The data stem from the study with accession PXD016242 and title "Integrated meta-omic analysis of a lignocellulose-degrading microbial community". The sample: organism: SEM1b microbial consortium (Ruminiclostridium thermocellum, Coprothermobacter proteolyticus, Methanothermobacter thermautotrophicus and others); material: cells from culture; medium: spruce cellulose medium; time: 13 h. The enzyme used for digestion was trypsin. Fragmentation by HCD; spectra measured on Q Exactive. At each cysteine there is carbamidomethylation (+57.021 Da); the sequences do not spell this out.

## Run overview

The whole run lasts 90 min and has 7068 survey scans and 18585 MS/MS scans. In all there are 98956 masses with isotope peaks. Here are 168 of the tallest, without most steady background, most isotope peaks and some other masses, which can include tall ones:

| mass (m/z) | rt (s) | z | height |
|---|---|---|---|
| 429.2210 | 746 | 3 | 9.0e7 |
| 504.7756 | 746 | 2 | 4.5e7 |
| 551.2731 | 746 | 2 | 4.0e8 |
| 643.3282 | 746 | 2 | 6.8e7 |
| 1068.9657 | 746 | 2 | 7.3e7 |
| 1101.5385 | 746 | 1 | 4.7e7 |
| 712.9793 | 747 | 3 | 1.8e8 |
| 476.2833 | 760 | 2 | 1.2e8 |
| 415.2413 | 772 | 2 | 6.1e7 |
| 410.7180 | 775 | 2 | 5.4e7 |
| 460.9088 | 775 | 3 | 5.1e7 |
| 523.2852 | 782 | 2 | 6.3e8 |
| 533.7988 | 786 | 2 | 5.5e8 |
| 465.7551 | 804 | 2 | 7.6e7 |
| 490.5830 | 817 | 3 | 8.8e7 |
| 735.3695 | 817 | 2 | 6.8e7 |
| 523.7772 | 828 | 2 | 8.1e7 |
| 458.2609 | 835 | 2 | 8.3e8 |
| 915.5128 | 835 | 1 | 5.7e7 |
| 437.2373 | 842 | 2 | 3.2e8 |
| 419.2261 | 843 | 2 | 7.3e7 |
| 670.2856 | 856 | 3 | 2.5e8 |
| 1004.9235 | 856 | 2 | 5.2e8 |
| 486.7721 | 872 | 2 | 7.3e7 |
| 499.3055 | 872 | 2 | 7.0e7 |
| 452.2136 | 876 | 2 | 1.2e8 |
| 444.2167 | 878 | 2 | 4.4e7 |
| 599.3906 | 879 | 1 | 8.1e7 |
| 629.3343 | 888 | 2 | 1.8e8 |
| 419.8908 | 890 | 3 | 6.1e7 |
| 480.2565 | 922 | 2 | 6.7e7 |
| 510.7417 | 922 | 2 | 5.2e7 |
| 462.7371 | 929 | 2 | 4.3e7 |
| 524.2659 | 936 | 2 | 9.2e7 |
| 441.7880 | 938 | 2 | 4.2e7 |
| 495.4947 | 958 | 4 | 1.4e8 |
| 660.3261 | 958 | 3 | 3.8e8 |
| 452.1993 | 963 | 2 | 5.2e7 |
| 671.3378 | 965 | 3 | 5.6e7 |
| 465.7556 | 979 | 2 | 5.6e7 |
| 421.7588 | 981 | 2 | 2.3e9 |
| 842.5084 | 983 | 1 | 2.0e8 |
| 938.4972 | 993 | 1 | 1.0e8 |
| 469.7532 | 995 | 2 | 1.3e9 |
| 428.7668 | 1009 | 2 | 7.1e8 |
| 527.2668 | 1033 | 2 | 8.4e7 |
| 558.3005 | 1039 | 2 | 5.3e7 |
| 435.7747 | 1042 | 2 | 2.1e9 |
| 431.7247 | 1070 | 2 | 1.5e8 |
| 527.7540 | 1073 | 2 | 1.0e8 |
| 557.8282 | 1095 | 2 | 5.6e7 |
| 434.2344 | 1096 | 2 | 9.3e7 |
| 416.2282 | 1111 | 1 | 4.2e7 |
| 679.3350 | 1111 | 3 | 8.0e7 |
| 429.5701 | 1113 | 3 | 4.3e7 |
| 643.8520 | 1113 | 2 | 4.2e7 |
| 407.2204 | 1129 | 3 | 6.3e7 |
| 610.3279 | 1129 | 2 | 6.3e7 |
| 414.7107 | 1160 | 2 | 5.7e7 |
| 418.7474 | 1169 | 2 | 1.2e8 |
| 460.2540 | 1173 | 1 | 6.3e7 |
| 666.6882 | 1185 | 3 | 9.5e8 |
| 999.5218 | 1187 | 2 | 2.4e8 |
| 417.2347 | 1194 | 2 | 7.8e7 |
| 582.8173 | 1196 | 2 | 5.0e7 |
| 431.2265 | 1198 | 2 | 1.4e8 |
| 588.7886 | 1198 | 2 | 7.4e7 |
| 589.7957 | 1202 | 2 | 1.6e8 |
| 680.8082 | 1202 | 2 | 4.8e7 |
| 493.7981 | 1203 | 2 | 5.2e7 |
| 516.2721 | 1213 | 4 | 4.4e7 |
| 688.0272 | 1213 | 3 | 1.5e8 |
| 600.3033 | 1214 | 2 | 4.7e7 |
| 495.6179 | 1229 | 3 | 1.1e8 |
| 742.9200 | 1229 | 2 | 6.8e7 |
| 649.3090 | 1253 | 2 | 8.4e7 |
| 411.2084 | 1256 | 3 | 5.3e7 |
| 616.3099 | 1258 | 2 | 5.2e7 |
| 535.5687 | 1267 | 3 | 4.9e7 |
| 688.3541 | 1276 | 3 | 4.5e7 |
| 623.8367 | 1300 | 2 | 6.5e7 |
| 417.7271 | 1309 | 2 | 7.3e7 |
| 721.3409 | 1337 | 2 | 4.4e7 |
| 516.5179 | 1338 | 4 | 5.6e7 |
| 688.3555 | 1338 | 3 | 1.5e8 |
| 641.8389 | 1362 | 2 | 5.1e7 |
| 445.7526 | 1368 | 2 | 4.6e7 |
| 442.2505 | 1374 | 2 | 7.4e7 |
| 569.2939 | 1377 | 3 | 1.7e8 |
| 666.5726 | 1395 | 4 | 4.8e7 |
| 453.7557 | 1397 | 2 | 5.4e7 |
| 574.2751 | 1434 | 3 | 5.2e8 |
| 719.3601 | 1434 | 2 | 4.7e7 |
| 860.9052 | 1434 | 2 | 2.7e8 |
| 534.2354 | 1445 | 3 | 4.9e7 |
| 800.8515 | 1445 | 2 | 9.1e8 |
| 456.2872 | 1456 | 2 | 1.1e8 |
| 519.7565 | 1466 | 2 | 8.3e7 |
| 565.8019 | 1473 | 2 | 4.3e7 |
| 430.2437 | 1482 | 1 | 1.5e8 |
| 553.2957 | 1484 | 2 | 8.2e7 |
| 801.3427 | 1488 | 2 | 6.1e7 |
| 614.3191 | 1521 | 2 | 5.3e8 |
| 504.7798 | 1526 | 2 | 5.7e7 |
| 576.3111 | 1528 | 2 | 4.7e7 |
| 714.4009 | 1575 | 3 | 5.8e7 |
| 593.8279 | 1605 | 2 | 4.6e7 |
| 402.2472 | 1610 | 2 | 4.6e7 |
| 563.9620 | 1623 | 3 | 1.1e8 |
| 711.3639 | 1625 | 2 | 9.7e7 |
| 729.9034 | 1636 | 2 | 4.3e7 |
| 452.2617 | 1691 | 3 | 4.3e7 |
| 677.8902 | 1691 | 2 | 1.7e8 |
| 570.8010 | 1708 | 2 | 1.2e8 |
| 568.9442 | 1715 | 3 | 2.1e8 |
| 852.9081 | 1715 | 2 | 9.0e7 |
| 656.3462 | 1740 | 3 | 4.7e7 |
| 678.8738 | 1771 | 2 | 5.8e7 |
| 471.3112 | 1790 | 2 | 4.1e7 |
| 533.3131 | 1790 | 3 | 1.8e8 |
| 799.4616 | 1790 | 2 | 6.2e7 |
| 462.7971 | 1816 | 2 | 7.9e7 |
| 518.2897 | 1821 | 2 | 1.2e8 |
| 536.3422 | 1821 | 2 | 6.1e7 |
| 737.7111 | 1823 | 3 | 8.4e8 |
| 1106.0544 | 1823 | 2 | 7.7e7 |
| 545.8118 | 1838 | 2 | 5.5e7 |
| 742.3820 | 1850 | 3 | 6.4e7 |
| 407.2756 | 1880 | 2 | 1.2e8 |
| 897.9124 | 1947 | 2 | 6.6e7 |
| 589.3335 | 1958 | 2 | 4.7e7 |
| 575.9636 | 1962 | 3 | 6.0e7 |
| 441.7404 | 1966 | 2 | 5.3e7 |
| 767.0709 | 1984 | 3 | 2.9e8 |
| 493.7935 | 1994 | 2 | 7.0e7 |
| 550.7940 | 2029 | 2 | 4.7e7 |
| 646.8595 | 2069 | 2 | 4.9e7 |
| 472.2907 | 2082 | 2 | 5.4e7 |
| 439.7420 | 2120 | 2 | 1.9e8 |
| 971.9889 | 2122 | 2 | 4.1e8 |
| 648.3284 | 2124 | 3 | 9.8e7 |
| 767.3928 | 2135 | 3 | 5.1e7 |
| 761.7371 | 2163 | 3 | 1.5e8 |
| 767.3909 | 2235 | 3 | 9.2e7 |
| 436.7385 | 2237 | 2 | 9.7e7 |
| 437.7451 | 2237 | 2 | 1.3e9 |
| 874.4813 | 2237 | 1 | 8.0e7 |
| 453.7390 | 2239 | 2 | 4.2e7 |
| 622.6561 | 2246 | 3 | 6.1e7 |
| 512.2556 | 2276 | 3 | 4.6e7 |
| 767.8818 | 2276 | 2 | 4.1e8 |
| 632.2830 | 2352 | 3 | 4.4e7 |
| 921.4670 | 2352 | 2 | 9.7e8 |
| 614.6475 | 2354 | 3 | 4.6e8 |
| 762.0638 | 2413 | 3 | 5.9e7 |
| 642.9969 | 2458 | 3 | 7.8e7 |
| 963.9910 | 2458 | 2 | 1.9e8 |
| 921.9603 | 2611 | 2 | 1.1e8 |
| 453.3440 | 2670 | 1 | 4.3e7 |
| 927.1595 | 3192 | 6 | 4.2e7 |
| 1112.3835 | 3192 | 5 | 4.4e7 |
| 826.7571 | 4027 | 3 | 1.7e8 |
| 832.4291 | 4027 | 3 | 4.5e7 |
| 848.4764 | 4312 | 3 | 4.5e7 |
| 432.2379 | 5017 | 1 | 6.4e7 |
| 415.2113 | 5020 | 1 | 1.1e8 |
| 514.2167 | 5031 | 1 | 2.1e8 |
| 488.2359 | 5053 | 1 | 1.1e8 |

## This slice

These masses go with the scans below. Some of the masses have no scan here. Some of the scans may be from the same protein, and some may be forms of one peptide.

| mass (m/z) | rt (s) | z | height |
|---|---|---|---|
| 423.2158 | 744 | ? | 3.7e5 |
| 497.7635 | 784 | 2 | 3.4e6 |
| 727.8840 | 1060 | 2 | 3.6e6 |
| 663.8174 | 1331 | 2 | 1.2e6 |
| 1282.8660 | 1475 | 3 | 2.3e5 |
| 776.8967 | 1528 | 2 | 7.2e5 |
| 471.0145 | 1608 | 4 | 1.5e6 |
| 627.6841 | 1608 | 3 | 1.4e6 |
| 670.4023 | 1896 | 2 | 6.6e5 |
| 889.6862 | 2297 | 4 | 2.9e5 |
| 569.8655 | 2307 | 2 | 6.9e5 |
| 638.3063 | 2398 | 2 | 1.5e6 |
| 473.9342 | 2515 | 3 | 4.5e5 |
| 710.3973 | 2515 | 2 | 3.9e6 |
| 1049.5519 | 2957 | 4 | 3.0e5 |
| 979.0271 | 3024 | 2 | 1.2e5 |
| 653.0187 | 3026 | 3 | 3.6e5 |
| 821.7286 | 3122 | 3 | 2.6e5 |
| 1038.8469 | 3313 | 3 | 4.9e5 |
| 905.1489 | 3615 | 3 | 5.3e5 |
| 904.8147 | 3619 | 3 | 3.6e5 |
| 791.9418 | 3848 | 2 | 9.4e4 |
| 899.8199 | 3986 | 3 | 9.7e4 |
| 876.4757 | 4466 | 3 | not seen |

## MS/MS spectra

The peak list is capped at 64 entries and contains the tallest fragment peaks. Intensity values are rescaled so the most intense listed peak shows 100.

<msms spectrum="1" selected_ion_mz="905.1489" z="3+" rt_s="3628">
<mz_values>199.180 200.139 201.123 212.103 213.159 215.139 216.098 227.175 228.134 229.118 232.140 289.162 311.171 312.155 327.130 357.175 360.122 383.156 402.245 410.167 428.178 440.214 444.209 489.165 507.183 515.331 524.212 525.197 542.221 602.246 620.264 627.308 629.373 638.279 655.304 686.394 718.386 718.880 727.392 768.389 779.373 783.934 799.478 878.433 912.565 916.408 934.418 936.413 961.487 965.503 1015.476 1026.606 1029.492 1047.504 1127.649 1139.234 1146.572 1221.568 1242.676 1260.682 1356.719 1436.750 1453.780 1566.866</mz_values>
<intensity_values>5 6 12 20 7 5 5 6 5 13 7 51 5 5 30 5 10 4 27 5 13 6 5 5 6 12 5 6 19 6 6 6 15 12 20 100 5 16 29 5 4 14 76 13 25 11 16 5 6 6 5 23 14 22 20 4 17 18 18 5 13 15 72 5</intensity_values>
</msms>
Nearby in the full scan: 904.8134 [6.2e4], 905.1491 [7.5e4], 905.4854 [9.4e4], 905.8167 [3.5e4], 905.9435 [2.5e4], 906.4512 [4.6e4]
Best match: LSQVEM[Oxidation]TELVLPNDTNLLGNLLGGR with an M+1 precursor [99%]
Peak annotations: 686.394 y7, 799.478 y8, 1453.780 y14, 289.162 y3, 327.130 int. PND, 727.392 y14++, 402.245 y4, 912.565 y9, 1026.606 y10, 1047.504 b9, 655.304 int. PNDTNL, 1127.649 y11, 212.103 int. PN, 542.221 int. PNDTN, 1242.676 y12, 1146.572 b10, 934.418 b8, 718.880 y14-NH3++, 1436.750 y14-NH3, 629.373 y6, 783.934 y15++, 1029.492 b9-H2O, 229.118 int. VE, 1356.719 b12, 428.178 int. PNDT, 201.123 b2, 515.331 y5, 916.408 b8-H2O, 232.140 y2, 213.159 int. LV, 440.214 int. LPND, 200.139 int. QV-CO, 227.175 int. LL, 311.171 b3-H2O, 444.209 int. SQVE, 312.155 b3-NH3, 1566.866 y15, 718.386 y14-H2O++, 357.175 int. QVE, 228.134 int. QV, 199.180 int. LL-CO, 216.098 int. SQ

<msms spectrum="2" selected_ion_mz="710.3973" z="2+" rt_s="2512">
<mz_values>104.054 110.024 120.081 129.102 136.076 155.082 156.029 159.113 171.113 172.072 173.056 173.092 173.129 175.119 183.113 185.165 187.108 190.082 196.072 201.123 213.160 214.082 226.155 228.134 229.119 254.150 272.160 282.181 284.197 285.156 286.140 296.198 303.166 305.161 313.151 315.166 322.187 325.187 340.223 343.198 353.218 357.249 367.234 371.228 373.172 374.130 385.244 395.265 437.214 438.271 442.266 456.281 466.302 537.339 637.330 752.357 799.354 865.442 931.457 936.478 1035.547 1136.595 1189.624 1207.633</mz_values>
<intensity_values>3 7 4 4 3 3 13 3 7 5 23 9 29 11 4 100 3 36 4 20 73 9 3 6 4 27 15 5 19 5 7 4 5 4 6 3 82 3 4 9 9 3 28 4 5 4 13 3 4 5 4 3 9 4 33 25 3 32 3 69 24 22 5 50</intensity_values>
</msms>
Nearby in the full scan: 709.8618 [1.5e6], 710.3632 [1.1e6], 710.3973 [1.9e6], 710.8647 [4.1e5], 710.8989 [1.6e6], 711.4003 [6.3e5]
Best match: IVATVALDSLDFR [99%]
Peak annotations: 185.165 a2, 322.187 y2, 213.160 b2, 936.478 y8, 1207.633 y11, 637.330 y5, 865.442 y7, 173.129 int. TV-CO, 367.234 b4-H2O, 254.150 int. VAT-H2O, 752.357 y6, 1035.547 y9, 1136.595 y10, 201.123 int. TV, 284.197 b3, 272.160 int. VAT, 385.244 b4, 175.119 y1, 343.198 int. ATVA, 173.092 int. AT, 466.302 b5-H2O, 171.113 int. VA, 1189.624 y11-H2O, 120.081 imm. F, 371.228 int. VATV, 305.161 y2-NH3, 183.113 int. TV-H2O, 537.339 b6-H2O, 437.214 y3, 229.119 int. LD, 155.082 int. AT-H2O, 357.249 a4

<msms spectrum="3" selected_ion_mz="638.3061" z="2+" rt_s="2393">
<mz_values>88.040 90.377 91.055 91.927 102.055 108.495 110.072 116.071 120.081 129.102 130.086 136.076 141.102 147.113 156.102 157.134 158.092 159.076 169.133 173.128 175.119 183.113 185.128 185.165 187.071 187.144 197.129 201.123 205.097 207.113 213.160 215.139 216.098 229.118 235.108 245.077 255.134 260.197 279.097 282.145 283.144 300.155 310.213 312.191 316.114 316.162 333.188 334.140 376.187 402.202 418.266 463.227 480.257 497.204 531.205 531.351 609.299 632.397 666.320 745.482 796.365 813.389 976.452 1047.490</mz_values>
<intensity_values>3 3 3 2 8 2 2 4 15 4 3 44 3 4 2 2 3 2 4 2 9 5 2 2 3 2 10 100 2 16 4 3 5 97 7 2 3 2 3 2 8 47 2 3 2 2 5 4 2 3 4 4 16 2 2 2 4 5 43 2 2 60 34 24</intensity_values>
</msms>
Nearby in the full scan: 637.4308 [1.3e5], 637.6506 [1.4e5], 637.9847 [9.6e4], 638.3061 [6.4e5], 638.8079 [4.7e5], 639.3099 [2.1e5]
Best match: DLAYFGEFGTR [99%]
Peak annotations: 201.123 a2, 229.118 b2, 813.389 y7, 300.155 b3, 136.076 imm. Y, 666.320 y6, 976.452 y8, 1047.490 y9, 480.257 y4, 207.113 int. AY-CO, 120.081 imm. F, 175.119 y1, 102.055 imm. E, 235.108 int. AY, 333.188 y3, 609.299 y5, 334.140 int. FGE, 187.071 int. GE, 158.092 y1-NH3, 88.040 a1, 205.097 int. FG, 157.134 int. LA-CO, 497.204 int. YFGE, 316.162 y3-NH3, 159.076 int. GT, 185.128 int. LA, 282.145 b3-H2O

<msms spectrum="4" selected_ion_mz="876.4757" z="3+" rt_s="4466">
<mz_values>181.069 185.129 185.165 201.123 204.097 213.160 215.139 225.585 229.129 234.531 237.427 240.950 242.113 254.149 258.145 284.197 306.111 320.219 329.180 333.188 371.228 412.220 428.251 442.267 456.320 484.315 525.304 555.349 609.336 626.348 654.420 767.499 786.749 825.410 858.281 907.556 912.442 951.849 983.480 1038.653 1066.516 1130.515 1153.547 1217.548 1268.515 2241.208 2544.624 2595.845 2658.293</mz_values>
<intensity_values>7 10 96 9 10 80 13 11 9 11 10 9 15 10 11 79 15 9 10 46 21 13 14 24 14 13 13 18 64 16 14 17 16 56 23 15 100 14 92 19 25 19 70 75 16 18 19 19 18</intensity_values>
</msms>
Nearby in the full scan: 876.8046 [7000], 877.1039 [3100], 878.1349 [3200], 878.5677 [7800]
Best match: LVALSGLITGISATLSM[Oxidation]ASSEYLSAR [99%]
Peak annotations: 912.442 y8, 185.165 a2, 983.480 y9, 213.160 b2, 284.197 b3, 1217.548 y11, 1153.547 y11-CH4SO, 609.336 y5, 825.410 y7, 333.188 y3, 1066.516 y10-CH4SO, 371.228 int. VALS, 1130.515 y10, 1038.653 b11, 767.499 b8, 306.111 int. SM[Oxidation]A, 907.556 b10-H2O, 456.320 a5, 654.420 b7, 215.139 int. IT, 484.315 b5, 258.145 int. LSG, 185.129 int. AL, 329.180 int. ALSG, 229.129 y2-NH3, 201.123 int. LS

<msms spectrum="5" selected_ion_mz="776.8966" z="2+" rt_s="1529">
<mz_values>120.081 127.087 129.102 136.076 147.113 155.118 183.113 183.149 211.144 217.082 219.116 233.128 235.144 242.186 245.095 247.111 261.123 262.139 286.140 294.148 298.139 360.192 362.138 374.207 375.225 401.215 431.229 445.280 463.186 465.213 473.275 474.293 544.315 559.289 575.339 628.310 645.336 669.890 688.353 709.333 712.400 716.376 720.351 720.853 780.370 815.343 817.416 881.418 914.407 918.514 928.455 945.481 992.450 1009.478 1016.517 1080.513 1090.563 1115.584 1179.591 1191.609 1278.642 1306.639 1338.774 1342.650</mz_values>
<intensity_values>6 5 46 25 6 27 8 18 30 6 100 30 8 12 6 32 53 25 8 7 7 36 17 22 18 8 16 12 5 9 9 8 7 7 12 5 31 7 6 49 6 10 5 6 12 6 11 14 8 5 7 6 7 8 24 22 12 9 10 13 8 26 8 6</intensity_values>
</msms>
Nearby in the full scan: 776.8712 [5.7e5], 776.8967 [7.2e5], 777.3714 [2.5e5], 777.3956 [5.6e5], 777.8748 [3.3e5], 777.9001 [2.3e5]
Best match: IPYVAQTAPFGNM[Oxidation]K [99%]
Peak annotations: 709.333 y6, 129.102 y1-H2O, 360.192 int. PYV, 645.336 y6-CH4SO, 211.144 b2, 136.076 imm. Y, 1016.517 y10-CH4SO, 374.207 b3, 1080.513 y10, 183.149 a2, 431.229 int. PYVA, 881.418 y8, 780.370 y7, 445.280 a4, 817.416 y8-CH4SO, 716.376 y7-CH4SO, 1179.591 y11, 473.275 b4, 465.213 y4, 1115.584 y11-CH4SO, 1278.642 y12-CH4SO, 1009.478 y9, 401.215 y4-CH4SO, 992.450 y9-NH3, 559.289 int. PYVAQ, 544.315 b5, 294.148 y2, 720.853 y13++ M+1, 688.353 y13-CH4SO++, 147.113 y1, 1342.650 y12, 945.481 y9-CH4SO, 120.081 imm. F, 720.351 y13++

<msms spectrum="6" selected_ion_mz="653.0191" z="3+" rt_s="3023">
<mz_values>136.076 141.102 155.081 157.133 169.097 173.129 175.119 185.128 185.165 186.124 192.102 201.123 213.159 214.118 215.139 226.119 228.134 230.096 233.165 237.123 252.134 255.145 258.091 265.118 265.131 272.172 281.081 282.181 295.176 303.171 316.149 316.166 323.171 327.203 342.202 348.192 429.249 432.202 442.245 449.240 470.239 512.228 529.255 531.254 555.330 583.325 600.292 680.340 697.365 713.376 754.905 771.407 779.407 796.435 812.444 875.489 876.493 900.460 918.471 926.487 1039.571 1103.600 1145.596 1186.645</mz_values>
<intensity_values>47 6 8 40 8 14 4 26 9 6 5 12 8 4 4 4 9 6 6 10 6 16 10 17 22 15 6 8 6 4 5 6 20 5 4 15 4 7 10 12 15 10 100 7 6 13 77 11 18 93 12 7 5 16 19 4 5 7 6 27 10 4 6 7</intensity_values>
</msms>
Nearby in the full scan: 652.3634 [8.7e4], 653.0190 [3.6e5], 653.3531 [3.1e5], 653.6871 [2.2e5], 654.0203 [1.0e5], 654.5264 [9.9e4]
Best match: AIYTPGPAFLNVLAPCPR [99%]
Peak annotations: 529.255 y4, 713.376 y6, 600.292 y5, 136.076 imm. Y, 157.133 a2, 926.487 y8, 185.128 b2, 265.131 y4++, 323.171 int. PGPA, 812.444 y7, 265.118 int. YT, 255.145 y2-NH3, 470.239 int. PGPAF, 272.172 y2, 348.192 b3, 583.325 int. PGPAFL, 754.905 y14++, 449.240 b4, 512.228 y4-NH3, 258.091 int. PC, 1039.571 y9, 237.123 int. YT-CO, 185.165 int. VL-CO, 228.134 int. LN, 155.081 int. PG, 282.181 int. LAP, 169.097 int. PA, 213.159 int. VL, 771.407 b8, 900.460 b9-H2O, 432.202 y3, 1186.645 y10, 918.471 b9, 186.124 int. NV-CO, 252.134 int. PGP, 1145.596 b11, 316.166 int. PAF, 230.096 int. PC-CO, 141.102 int. PA-CO, 327.203 int. LNV, 214.118 int. NV, 429.249 int. PAFL, 226.119 int. GPA, 175.119 y1

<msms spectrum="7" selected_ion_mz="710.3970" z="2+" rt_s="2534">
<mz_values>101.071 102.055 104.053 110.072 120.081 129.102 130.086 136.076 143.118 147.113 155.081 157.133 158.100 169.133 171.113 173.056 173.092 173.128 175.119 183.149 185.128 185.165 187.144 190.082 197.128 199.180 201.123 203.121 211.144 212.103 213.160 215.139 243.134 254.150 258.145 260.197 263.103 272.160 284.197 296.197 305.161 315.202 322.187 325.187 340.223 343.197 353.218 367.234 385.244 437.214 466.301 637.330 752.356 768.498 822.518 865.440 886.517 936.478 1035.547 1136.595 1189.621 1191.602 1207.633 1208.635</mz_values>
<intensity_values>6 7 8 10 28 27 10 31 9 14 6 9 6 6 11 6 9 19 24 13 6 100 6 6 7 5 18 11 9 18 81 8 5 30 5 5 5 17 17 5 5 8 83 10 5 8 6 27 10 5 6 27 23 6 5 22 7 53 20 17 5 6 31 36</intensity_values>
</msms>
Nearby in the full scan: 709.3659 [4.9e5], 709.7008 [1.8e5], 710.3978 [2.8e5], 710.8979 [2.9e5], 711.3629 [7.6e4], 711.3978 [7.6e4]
Same precursor as scan 2 and at about the same time. Recurring here: scan 2's y3, y5, y6, y7, y8, y9, y10 and y11.
Best match: IVATVALDSLDFR [99%]
Peak annotations: 185.165 a2, 322.187 y2, 213.160 b2, 936.478 y8, 1208.635 y11 M+1, 1207.633 y11, 254.150 int. VAT-H2O, 120.081 imm. F, 637.330 y5, 367.234 b4-H2O, 175.119 y1, 752.356 y6, 865.440 y7, 1035.547 y9, 173.128 int. TV-CO, 201.123 int. TV, 284.197 b3, 272.160 int. VAT, 1136.595 y10, 171.113 int. VA, 385.244 b4, 157.133 int. AL-CO, 143.118 int. VA-CO, 173.092 int. AT, 343.197 int. ATVA, 155.081 int. AT-H2O, 466.301 b5-H2O, 185.128 int. AL, 437.214 y3, 305.161 y2-NH3, 263.103 int. DF, 1189.621 y11-H2O

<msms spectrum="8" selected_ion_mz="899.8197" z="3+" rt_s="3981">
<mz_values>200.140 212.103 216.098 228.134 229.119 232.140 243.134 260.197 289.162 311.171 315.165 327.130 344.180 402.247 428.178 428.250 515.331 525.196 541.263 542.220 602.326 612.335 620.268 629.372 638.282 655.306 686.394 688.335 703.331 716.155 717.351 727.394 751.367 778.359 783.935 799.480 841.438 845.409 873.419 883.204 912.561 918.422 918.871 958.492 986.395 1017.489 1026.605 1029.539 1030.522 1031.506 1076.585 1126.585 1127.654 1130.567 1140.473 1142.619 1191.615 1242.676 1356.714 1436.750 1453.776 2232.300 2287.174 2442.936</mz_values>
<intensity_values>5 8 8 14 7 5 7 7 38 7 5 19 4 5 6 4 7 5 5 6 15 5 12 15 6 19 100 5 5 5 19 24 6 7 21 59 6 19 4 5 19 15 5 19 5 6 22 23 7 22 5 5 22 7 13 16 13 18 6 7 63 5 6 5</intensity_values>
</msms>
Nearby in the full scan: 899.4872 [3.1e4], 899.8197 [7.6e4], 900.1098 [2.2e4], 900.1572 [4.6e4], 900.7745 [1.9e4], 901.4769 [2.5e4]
Best match: LSQVEMTELVLPNDTNLLGNLLGGR with an M+1 precursor [99%]
Peak annotations: 686.394 y7, 1453.776 y14, 799.480 y8, 289.162 y3, 727.394 y14++, 1127.654 y11, 1026.605 y10, 1031.506 b9, 783.935 y15++, 912.561 y9, 327.130 int. PND, 655.306 int. PNDTNL, 1242.676 y12, 918.422 b8, 629.372 y6, 228.134 int. QV, 216.098 int. SQ, 212.103 int. PN, 229.119 int. VE, 515.331 y5, 1130.567 b10, 243.134 int. EL, 311.171 b3-H2O, 1436.750 b13-H2O, 1356.714 y13, 428.178 int. PNDT, 542.220 int. PNDTN, 200.140 int. QV-CO, 402.247 y4, 1126.585 y21-NH3++, 232.140 y2, 688.335 b6, 315.165 int. SQV, 428.250 b4, 344.180 int. TEL

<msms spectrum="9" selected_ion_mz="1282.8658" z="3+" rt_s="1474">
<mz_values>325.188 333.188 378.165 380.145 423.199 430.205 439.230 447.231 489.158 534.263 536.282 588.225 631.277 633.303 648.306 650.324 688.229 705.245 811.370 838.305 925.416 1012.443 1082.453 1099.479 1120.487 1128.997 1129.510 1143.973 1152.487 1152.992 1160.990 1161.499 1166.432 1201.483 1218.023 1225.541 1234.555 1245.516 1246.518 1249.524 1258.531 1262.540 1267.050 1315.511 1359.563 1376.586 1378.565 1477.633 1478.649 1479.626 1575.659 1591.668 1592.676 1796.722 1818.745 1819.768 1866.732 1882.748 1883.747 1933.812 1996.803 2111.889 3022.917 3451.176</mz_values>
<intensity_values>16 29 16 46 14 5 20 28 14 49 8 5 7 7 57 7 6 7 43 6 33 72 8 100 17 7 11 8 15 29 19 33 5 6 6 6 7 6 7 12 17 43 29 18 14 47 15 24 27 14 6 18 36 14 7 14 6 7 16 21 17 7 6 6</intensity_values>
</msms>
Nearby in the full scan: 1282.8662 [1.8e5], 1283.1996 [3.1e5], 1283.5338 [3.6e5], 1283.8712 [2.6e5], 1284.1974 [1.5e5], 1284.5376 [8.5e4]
Best match: SEYVDGSNDSFNPNPNINSGM[Oxidation]NTNYSSNYNSNTGR [99%]
Peak annotations: 1099.479 y10, 1012.443 y9, 648.306 y6, 534.263 y5, 1376.586 y12, 380.145 b3, 1262.540 y11, 811.370 y7, 1161.499 y21++ M+1, 925.416 y8, 1152.992 y21-NH3++ M+1, 333.188 y3, 447.231 y4, 1477.633 y13, 439.230 int. NPNI, 1160.990 y21++, 1591.668 y14, 1315.511 b12, 1996.803 y18, 378.165 int. YVD, 325.188 int. PNI, 1152.487 y21-NH3++, 423.199 int. NPNP, 1359.563 y12-NH3, 1082.453 y10-NH3, 536.282 int. PNPNI, 1128.997 y21-CH4SO++, 650.324 int. PNPNIN, 1882.748 y17, 631.277 y6-NH3, 1246.518 y11-NH3 M+1, 1218.023 y22++, 1245.516 y11-NH3, 430.205 y4-NH3

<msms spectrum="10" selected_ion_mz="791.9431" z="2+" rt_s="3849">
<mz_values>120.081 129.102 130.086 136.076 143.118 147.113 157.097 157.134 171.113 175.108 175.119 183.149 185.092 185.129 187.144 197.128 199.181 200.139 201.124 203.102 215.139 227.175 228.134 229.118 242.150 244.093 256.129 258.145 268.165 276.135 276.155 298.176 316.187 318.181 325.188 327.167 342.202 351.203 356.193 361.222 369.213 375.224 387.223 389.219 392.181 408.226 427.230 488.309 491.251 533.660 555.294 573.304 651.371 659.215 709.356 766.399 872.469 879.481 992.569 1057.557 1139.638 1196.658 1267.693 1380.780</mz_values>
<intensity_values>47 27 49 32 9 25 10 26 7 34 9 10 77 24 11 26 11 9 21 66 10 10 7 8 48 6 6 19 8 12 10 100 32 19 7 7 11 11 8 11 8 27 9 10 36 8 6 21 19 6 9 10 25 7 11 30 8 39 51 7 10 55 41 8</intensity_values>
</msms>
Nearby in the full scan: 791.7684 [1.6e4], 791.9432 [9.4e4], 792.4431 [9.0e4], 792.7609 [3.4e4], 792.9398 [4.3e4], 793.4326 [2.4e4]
Best match: TTLAGFLIDYLVEK [99%]
Peak annotations: 298.176 b3-H2O, 185.092 b2-H2O, 203.102 b2, 1196.658 y10, 992.569 y8, 130.086 y1-NH3, 242.150 int. LAG, 120.081 imm. F, 1267.693 y11, 879.481 y7, 392.181 int. IDY, 175.108 a2, 316.187 b3, 136.076 imm. Y, 766.399 y6, 129.102 y1-H2O, 375.224 y3, 197.128 int. TL-H2O, 157.134 int. LA-CO, 147.113 y1, 651.371 y5, 185.129 int. LA, 488.309 y4, 201.124 int. ID-CO, 318.181 int. GFL, 258.145 y2-H2O, 491.251 int. DYLV, 276.135 int. AGF, 187.144 int. TL-CO, 199.181 int. LI-CO, 342.202 int. LID, 1139.638 y9, 573.304 b6-H2O, 227.175 int. LI, 276.155 y2, 389.219 int. LAGF, 215.139 int. TL, 387.223 b4, 1380.780 y12, 369.213 b4-H2O, 229.118 int. ID

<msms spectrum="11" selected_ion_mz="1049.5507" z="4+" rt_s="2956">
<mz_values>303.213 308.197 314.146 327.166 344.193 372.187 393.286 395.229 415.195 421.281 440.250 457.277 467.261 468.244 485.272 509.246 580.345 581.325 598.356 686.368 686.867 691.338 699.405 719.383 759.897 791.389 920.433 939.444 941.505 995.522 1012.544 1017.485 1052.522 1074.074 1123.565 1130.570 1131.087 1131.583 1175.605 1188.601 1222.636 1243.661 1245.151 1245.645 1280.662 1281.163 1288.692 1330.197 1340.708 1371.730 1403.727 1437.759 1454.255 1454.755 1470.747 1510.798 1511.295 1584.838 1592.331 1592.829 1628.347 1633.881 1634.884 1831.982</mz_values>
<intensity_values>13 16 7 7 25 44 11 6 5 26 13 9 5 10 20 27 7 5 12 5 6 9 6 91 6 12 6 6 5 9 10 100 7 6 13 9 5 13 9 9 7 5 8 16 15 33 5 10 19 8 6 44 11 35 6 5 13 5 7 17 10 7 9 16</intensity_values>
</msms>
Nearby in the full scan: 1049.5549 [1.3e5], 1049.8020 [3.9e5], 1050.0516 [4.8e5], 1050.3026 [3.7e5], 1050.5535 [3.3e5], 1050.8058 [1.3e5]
Best match: TGNVILTNQAYITFVALDDEGKPTPVPPLIPETEEEKR [99%]
Peak annotations: 1017.485 y8, 719.383 y12++, 1437.759 y12, 372.187 b4, 1454.755 y26++ M+1, 1281.163 y23++ M+1, 509.246 y8++, 421.281 int. PPLI, 344.193 a4, 485.272 b5, 1340.708 y11, 1592.829 y28++ M+1, 308.197 int. PPL, 1245.645 y22++ M+1, 1831.982 y16, 1280.662 y23++, 303.213 y2, 1131.583 y20++ M+1, 1511.295 y27++ M+1, 791.389 y6, 598.356 b6, 1454.255 y26++, 1330.197 b25++, 1012.544 b10, 468.244 b5-NH3, 1130.570 y9, 457.277 a5, 1188.601 y21++, 1175.605 b11, 1634.884 y14 M+1, 995.522 b10-NH3, 1245.151 y22++, 1371.730 b13-H2O, 1592.331 y28++, 1633.881 y14, 580.345 b6-H2O, 314.146 int. NQA, 1403.727 y25++, 920.433 y7, 699.405 b7, 395.229 int. PTPV, 1131.087 y20++, 415.195 int. TNQA, 1510.798 y27++, 941.505 b9, 1288.692 b12, 1243.661 y10, 581.325 b6-NH3, 467.261 b5-H2O

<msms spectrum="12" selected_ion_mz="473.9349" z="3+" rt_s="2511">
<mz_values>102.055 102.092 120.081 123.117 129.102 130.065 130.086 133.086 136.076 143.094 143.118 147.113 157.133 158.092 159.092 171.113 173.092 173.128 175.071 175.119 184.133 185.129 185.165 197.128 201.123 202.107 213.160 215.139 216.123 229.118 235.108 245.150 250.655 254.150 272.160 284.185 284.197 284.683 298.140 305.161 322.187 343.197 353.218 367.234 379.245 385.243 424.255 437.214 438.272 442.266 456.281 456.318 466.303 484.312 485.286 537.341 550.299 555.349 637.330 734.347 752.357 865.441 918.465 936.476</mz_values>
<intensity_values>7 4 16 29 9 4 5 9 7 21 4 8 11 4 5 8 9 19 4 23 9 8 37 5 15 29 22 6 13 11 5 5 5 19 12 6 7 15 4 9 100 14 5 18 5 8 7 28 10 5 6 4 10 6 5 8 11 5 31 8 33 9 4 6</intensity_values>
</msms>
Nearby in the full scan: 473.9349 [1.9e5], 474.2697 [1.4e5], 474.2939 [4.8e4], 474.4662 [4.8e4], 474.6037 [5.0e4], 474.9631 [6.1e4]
The same neutral mass as scan 2, in a different charge state and at about the same time. The peaks in common include scan 2's b4, y1, y2, y3, y5, y6, y7 and y8.
Best match: IVATVALDSLDFR [99%]
Peak annotations: 322.187 y2, 185.165 a2, 752.357 y6, 637.330 y5, 437.214 y3, 175.119 y1, 213.160 b2, 254.150 int. VAT-H2O, 173.128 int. TV-CO, 367.234 b4-H2O, 120.081 imm. F, 201.123 int. TV, 343.197 int. ATVA, 272.160 int. VAT, 157.133 int. AL-CO, 550.299 y4, 229.118 int. LD, 466.303 b5-H2O, 865.441 y7, 173.092 int. AT, 305.161 y2-NH3, 171.113 int. VA, 385.243 b4, 537.341 b6-H2O, 734.347 y6-H2O, 185.129 int. AL, 284.197 b3, 484.312 b5, 936.476 y8, 555.349 b6, 918.465 y8-H2O, 456.318 a5, 143.118 int. VA-CO, 158.092 y1-NH3

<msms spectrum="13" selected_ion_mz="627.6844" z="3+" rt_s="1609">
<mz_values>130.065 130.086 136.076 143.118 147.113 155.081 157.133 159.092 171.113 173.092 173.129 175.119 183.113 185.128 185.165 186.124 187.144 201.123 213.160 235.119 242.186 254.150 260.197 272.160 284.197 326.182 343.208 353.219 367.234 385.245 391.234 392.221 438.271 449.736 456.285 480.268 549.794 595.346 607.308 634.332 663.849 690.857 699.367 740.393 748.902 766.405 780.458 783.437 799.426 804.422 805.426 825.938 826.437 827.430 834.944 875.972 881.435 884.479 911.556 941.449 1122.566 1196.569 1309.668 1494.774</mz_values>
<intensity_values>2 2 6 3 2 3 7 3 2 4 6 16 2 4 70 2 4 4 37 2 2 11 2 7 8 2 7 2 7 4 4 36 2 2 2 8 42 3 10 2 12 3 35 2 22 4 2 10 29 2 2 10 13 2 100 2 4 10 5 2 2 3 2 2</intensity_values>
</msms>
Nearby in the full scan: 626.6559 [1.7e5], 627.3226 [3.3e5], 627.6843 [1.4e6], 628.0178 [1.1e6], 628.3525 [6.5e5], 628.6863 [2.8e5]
Compared with scan 12, the neutral mass is about 461.25 Da heavier. The peaks in common include that scan's b2, b3, b4 and y1. Moved by the same mass: that scan's y2 to 783.437 (y6 here).
Best match: IVATVALDSLDFRHPAR [99%]
Peak annotations: 834.944 y15++, 185.165 a2, 549.794 y9++, 213.160 b2, 392.221 y6++, 699.367 y12++, 799.426 y14++, 748.902 y13++, 175.119 y1, 826.437 y15-NH3++, 663.849 y11++, 254.150 int. VAT-H2O, 825.938 y15-H2O++, 884.479 y16++, 783.437 y6, 607.308 y10++, 284.197 b3, 480.268 y4, 343.208 y3, 272.160 int. VAT, 367.234 b4-H2O, 157.133 int. AL-CO, 173.129 int. TV-CO, 201.123 int. TV, 185.128 int. AL, 173.092 int. AT, 766.405 y6-NH3, 385.245 b4, 881.435 y7-NH3, 143.118 int. VA-CO, 155.081 int. AT-H2O, 690.857 y12-NH3++, 171.113 int. VA, 740.393 y13-NH3++, 449.736 y7++, 326.182 y3-NH3, 1309.668 y11-NH3, 875.972 y16-NH3++, 183.113 int. TV-H2O, 235.119 int. HP

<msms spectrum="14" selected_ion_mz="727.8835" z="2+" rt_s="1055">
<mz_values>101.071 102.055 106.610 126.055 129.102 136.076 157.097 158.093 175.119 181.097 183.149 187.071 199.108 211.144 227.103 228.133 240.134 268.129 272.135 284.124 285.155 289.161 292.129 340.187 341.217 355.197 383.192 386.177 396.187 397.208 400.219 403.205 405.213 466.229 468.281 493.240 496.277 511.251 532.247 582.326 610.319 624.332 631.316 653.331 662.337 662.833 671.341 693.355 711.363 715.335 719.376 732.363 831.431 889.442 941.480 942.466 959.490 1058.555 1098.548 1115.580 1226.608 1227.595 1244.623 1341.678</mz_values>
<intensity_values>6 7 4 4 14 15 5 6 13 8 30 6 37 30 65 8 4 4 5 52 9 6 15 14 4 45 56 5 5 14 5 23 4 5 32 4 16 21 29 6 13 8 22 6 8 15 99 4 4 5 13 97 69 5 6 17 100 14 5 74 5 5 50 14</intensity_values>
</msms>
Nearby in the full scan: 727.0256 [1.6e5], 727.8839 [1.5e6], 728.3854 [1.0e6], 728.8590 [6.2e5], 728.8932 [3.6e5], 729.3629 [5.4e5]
Best match: none found

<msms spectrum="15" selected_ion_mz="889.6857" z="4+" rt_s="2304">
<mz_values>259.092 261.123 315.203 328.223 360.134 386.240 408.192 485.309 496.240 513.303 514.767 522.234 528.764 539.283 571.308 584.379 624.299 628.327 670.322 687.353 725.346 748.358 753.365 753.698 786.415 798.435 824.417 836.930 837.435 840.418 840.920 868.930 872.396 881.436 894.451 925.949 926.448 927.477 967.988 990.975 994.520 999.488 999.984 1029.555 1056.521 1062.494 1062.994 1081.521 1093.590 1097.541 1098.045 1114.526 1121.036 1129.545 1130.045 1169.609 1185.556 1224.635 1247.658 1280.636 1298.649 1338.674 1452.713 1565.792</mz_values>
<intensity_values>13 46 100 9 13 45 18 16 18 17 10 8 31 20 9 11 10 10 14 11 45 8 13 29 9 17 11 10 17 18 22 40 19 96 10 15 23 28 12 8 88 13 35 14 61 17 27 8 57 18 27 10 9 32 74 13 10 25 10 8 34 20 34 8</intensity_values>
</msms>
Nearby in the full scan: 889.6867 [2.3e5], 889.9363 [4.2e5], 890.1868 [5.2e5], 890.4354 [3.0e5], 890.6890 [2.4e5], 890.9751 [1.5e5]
Best match: no reliable match

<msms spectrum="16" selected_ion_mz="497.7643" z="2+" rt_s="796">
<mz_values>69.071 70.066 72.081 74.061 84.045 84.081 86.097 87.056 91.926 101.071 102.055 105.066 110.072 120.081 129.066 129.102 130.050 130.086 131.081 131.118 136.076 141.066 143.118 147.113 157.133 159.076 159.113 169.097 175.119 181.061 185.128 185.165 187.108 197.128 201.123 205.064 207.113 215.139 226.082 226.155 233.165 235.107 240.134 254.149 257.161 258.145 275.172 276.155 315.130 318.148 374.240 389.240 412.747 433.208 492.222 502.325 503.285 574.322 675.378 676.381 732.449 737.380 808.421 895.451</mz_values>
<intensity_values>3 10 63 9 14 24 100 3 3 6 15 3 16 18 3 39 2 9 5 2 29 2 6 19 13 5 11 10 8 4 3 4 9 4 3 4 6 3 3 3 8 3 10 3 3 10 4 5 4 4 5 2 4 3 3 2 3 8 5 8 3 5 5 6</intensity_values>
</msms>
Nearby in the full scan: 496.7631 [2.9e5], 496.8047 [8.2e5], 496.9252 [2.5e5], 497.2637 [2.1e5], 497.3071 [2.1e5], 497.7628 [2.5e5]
Best match: VSAYAENLK [99%]
Peak annotations: 86.097 imm. L/I, 72.081 imm. V, 129.102 y1-H2O, 136.076 imm. Y, 84.081 imm. K-NH3, 147.113 y1, 102.055 imm. E, 84.045 imm. E-H2O, 159.113 a2, 169.097 b2-H2O, 258.145 b3, 240.134 b3-H2O, 130.086 y1-NH3, 187.108 b2, 574.322 y5, 895.451 y8, 207.113 int. AY-CO, 131.081 int. SA-CO, 737.380 y6, 808.421 y7, 159.076 int. SA, 374.240 y3, 315.130 int. AEN, 87.056 imm. N, 503.285 y4, 235.107 int. AY, 141.066 int. SA-H2O

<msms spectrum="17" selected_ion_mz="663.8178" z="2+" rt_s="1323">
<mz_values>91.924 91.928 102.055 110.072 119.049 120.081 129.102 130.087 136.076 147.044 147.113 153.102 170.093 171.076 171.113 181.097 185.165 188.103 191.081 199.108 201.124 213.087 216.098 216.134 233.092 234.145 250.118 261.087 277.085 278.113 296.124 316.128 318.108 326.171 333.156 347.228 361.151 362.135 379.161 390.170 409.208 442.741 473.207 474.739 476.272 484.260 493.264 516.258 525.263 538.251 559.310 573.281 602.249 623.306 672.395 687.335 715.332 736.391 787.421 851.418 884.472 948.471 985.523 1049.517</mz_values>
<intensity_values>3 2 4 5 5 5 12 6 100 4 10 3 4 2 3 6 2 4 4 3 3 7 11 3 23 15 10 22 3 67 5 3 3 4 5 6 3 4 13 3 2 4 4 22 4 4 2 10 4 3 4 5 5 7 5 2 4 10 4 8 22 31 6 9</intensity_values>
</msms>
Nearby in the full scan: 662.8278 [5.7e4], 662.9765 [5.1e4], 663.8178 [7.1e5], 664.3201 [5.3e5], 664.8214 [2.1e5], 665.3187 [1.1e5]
Best match: YNTPDLM[Oxidation]ELSK [99%]
Peak annotations: 136.076 imm. Y, 278.113 b2, 948.471 y8, 261.087 b2-NH3, 474.739 y8++, 884.472 y8-CH4SO, 234.145 y2, 379.161 b3, 129.102 y1-H2O, 216.098 int. NT, 250.118 a2, 516.258 y9-H2O++, 736.391 y6, 147.113 y1, 1049.517 y9, 851.418 y7, 623.306 y5, 213.087 int. PD, 347.228 y3, 181.097 int. TP-H2O, 985.523 y9-CH4SO, 130.087 y1-NH3, 672.395 y6-CH4SO, 573.281 y10-H2O++, 602.249 int. PDLM[Oxidation]E, 362.135 b3-NH3, 476.272 y4, 442.741 y8-CH4SO++, 473.207 int. PDLM[Oxidation], 102.055 imm. E, 326.171 int. PDL, 787.421 y7-CH4SO, 525.263 y9++, 715.332 int. PDLM[Oxidation]EL, 188.103 int. NT-CO, 559.310 y5-CH4SO, 390.170 int. LM[Oxidation]E, 216.134 y2-H2O, 171.113 int. TP-CO, 201.124 int. LS, 199.108 int. TP, 361.151 b3-H2O, 277.085 int. M[Oxidation]E, 493.264 y9-CH4SO++

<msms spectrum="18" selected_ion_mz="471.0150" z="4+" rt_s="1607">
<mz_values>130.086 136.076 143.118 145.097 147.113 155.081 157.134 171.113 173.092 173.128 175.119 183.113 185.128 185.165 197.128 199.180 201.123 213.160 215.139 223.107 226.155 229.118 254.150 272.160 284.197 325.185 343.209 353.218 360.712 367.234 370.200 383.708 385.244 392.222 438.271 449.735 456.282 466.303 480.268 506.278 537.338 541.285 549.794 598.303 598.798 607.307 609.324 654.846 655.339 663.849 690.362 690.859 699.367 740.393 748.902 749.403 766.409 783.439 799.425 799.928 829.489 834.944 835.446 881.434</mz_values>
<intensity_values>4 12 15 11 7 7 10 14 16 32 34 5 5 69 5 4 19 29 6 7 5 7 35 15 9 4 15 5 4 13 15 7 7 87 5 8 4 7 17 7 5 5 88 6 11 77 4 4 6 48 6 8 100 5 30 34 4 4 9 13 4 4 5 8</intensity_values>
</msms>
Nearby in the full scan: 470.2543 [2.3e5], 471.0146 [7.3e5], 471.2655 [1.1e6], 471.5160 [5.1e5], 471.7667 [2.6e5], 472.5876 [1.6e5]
Same neutral mass as scan 13, in a different charge state and at about the same time. Shared peaks include scan 13's y7++, y9++, y10++, y11++, y12++, y13++, y14++ and y15++.
Best match: IVATVALDSLDFRHPAR [99%]
Peak annotations: 699.367 y12++, 549.794 y9++, 392.222 y6++, 607.307 y10++, 185.165 a2, 663.849 y11++, 254.150 int. VAT-H2O, 175.119 y1, 749.403 y13++ M+1, 173.128 int. TV-CO, 748.902 y13++, 213.160 b2, 201.123 int. TV, 480.268 y4, 173.092 int. AT, 343.209 y3, 143.118 int. VA-CO, 272.160 int. VAT, 171.113 int. VA, 799.928 y14++ M+1, 367.234 b4-H2O, 145.097 int. AT-CO, 598.798 y10-NH3++, 157.134 int. AL-CO, 799.425 y14++, 284.197 b3, 690.859 y12-NH3++, 881.434 y7-NH3, 449.735 y7++, 466.303 b5-H2O, 506.278 y8++, 229.118 int. LD, 383.708 y6-NH3++, 385.244 b4, 155.081 int. AT-H2O, 598.303 y10-H2O++, 655.339 y11-NH3++, 690.362 y12-H2O++, 185.128 int. AL, 835.446 y15++ M+1, 183.113 int. TV-H2O, 537.338 b6-H2O, 541.285 y9-NH3++, 740.393 y13-NH3++, 766.409 y6-NH3, 654.846 y11-H2O++, 783.439 y6, 834.944 y15++

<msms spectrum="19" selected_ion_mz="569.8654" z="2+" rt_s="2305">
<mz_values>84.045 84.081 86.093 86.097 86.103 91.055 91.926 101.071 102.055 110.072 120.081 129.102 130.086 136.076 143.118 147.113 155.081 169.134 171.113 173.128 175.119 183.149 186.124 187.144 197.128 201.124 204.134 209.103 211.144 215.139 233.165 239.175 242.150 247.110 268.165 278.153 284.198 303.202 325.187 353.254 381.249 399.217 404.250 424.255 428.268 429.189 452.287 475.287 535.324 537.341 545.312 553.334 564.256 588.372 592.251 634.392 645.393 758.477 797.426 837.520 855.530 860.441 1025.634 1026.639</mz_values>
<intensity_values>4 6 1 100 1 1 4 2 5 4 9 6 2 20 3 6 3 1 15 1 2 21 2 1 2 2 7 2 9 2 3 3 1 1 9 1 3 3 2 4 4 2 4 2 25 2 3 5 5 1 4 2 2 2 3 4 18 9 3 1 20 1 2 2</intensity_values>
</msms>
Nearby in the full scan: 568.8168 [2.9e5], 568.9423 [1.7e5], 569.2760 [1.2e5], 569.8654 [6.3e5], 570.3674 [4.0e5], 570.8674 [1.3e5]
Best match: IGLPLGLATVGK [99%]
Peak annotations: 86.097 imm. L/I, 428.268 y9++, 183.149 int. LP-CO, 855.530 y9, 645.393 y7, 171.113 b2, 211.144 int. LP, 268.165 int. GLP, 758.477 y8, 204.134 y2, 129.102 y1-H2O, 84.081 imm. K-NH3, 147.113 y1, 475.287 y5, 404.250 y4, 353.254 a4, 381.249 b4, 143.118 a2, 284.198 b3, 303.202 y3, 452.287 int. PLGLA, 553.334 int. PLGLAT, 130.086 y1-NH3, 201.124 int. TV, 186.124 y2-H2O, 1026.639 y11 M+1, 1025.634 y11, 588.372 y6, 837.520 y9-H2O, 173.128 int. TV-CO, 242.150 int. GLA

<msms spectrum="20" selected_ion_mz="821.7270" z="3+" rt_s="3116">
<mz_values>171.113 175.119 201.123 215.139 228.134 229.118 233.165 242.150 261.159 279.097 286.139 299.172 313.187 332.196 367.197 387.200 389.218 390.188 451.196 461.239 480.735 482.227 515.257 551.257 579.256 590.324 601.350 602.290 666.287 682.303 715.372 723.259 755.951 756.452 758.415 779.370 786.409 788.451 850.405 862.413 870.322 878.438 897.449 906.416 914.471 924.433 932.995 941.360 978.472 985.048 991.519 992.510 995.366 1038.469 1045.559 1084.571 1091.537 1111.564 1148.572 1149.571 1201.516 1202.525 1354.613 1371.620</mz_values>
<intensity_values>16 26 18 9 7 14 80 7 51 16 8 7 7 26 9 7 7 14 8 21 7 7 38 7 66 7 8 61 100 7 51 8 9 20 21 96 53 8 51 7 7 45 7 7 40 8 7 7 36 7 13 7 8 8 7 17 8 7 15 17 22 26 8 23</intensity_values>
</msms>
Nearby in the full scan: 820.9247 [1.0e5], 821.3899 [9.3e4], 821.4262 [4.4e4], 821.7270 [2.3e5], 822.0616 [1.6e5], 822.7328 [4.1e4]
Best match: FIAFGGDGGTYDIGLQALSGAM[Oxidation]ER with an M+1 precursor [99%]
Peak annotations: 666.287 y6, 779.370 y7, 233.165 a2, 579.256 y5, 602.290 y6-CH4SO, 786.409 y8-CH4SO, 261.159 b2, 715.372 y7-CH4SO, 850.405 y8, 914.471 y9-CH4SO, 515.257 y5-CH4SO, 978.472 y9, 175.119 y1, 1202.525 b12 M+1, 332.196 b3, 1371.620 b14, 1201.516 b12, 201.123 int. LS, 1084.571 y11-CH4SO, 1149.571 y11 M+1, 171.113 int. IG, 279.097 int. YD, 1148.572 y11, 390.188 y7++, 229.118 int. DI, 286.139 int. DIG, 451.196 y3, 480.735 y9-H2O++, 299.172 int. GLQ, 313.187 int. LQA, 387.200 y3-CH4SO, 242.150 int. LQ, 389.218 int. IAFG

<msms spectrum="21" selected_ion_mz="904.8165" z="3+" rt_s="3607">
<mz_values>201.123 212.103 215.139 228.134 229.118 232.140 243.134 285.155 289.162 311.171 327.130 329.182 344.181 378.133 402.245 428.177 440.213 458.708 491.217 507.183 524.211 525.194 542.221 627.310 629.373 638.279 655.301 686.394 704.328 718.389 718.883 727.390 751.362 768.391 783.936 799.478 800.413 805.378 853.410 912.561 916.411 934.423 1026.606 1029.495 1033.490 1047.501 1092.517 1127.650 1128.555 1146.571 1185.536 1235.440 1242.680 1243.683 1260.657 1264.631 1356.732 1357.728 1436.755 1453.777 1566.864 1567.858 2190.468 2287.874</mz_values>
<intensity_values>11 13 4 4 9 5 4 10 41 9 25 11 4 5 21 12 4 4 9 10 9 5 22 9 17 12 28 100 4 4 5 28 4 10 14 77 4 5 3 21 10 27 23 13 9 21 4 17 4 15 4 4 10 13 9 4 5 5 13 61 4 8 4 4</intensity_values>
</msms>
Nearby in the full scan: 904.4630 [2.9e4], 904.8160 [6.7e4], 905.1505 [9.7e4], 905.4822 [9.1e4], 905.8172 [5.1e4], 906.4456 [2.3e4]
Best match: LSQVEM[Oxidation]TELVLPNDTNLLGNLLGGR [99%]
Peak annotations: 686.394 y7, 799.478 y8, 1453.777 y14, 289.162 y3, 655.301 int. PNDTNL, 727.390 y14++, 934.423 b8, 327.130 int. PND, 1026.606 y10, 542.221 int. PNDTN, 912.561 y9, 402.245 y4, 1047.501 b9, 629.373 y6, 1127.650 y11, 1146.571 b10, 783.936 y15++, 1243.683 y12 M+1, 1436.755 y14-NH3, 212.103 int. PN, 1029.495 b9-H2O, 428.177 int. PNDT, 201.123 b2, 329.182 b3, 285.155 int. LGN, 916.411 b8-H2O, 1242.680 y12, 491.217 int. M[Oxidation]TEL, 229.118 int. VE, 311.171 b3-H2O, 718.883 y14-NH3++, 232.140 y2, 378.133 int. EM[Oxidation]T, 805.378 b7, 1128.555 b10-H2O, 215.139 int. EL-CO, 1566.864 y15, 704.328 b6, 440.213 int. LPND, 243.134 int. EL, 344.181 int. TEL, 718.389 y14-H2O++, 228.134 int. QV

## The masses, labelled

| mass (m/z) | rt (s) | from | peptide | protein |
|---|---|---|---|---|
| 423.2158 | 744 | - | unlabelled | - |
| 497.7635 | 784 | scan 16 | VSAYAENLK | Thioesterase superfamily protein (A3DIV7) |
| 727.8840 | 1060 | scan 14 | unlabelled | - |
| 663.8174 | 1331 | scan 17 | YNTPDLM[Oxidation]ELSK | Thiamine pyrophosphate TPP-binding domain-containing protein (A3DI16) |
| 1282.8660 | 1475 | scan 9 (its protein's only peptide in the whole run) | SEYVDGSNDSFNPNPNINSGM[Oxidation]NTNYSSNYNSNTGR | Zinc-ribbon domain-containing protein (A3DIL2) (rests on one peptide) |
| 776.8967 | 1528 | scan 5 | IPYVAQTAPFGNM[Oxidation]K | Thiamine pyrophosphate TPP-binding domain-containing protein (A3DI16) |
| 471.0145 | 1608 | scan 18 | IVATVALDSLDFRHPAR | Thioesterase superfamily protein (A3DIV7) |
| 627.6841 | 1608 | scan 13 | IVATVALDSLDFRHPAR | Thioesterase superfamily protein (A3DIV7) |
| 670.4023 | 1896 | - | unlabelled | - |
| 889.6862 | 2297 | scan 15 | unlabelled | - |
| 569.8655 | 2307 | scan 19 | IGLPLGLATVGK | prs |
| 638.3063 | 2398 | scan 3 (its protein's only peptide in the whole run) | DLAYFGEFGTR | rex (rests on one peptide) |
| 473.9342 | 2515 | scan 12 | IVATVALDSLDFR | Thioesterase superfamily protein (A3DIV7) |
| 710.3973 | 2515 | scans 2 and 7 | IVATVALDSLDFR | Thioesterase superfamily protein (A3DIV7) |
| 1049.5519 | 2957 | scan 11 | TGNVILTNQAYITFVALDDEGKPTPVPPLIPETEEEKR | Thioesterase superfamily protein (A3DIV7) |
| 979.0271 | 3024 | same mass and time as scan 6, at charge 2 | AIYTPGPAFLNVLAPCPR | Thiamine pyrophosphate TPP-binding domain-containing protein (A3DI16) |
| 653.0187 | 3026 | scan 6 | AIYTPGPAFLNVLAPCPR | Thiamine pyrophosphate TPP-binding domain-containing protein (A3DI16) |
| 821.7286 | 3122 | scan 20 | FIAFGGDGGTYDIGLQALSGAM[Oxidation]ER with an M+1 precursor | Thiamine pyrophosphate TPP-binding domain-containing protein (A3DI16) |
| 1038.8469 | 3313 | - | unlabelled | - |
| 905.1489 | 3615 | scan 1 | LSQVEM[Oxidation]TELVLPNDTNLLGNLLGGR with an M+1 precursor | Thioesterase superfamily protein (A3DIV7) |
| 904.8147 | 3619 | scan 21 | LSQVEM[Oxidation]TELVLPNDTNLLGNLLGGR | Thioesterase superfamily protein (A3DIV7) |
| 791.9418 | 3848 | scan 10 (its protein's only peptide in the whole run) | TTLAGFLIDYLVEK | CobQ/CobB/MinD/ParA nucleotide binding domain-containing protein (F4LVP8) (rests on one peptide) |
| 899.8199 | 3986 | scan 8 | LSQVEMTELVLPNDTNLLGNLLGGR with an M+1 precursor | Thioesterase superfamily protein (A3DIV7) |
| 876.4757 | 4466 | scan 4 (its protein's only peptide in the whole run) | LVALSGLITGISATLSM[Oxidation]ASSEYLSAR | Predicted Fe2+/Mn2+ transporter, VIT1/CCC1 family (A0A1H2TH27) (rests on one peptide) |

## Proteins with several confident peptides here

- Scans 1, 2, 7, 8, 11, 12, 13, 16, 18 and 21: 5 peptides of Thioesterase superfamily protein (Cthe_2687, A3DIV7, Acetivibrio thermocellus). These scans cover residues 19-43, 63-79 and 102-148 of its 167 residues.
- Scans 5, 6, 17 and 20: 4 peptides of Thiamine pyrophosphate TPP-binding domain-containing protein (Cthe_2393, A3DI16, Acetivibrio thermocellus). These scans cover residues 103-126, 185-198, 207-224 and 228-238 of its 311 residues.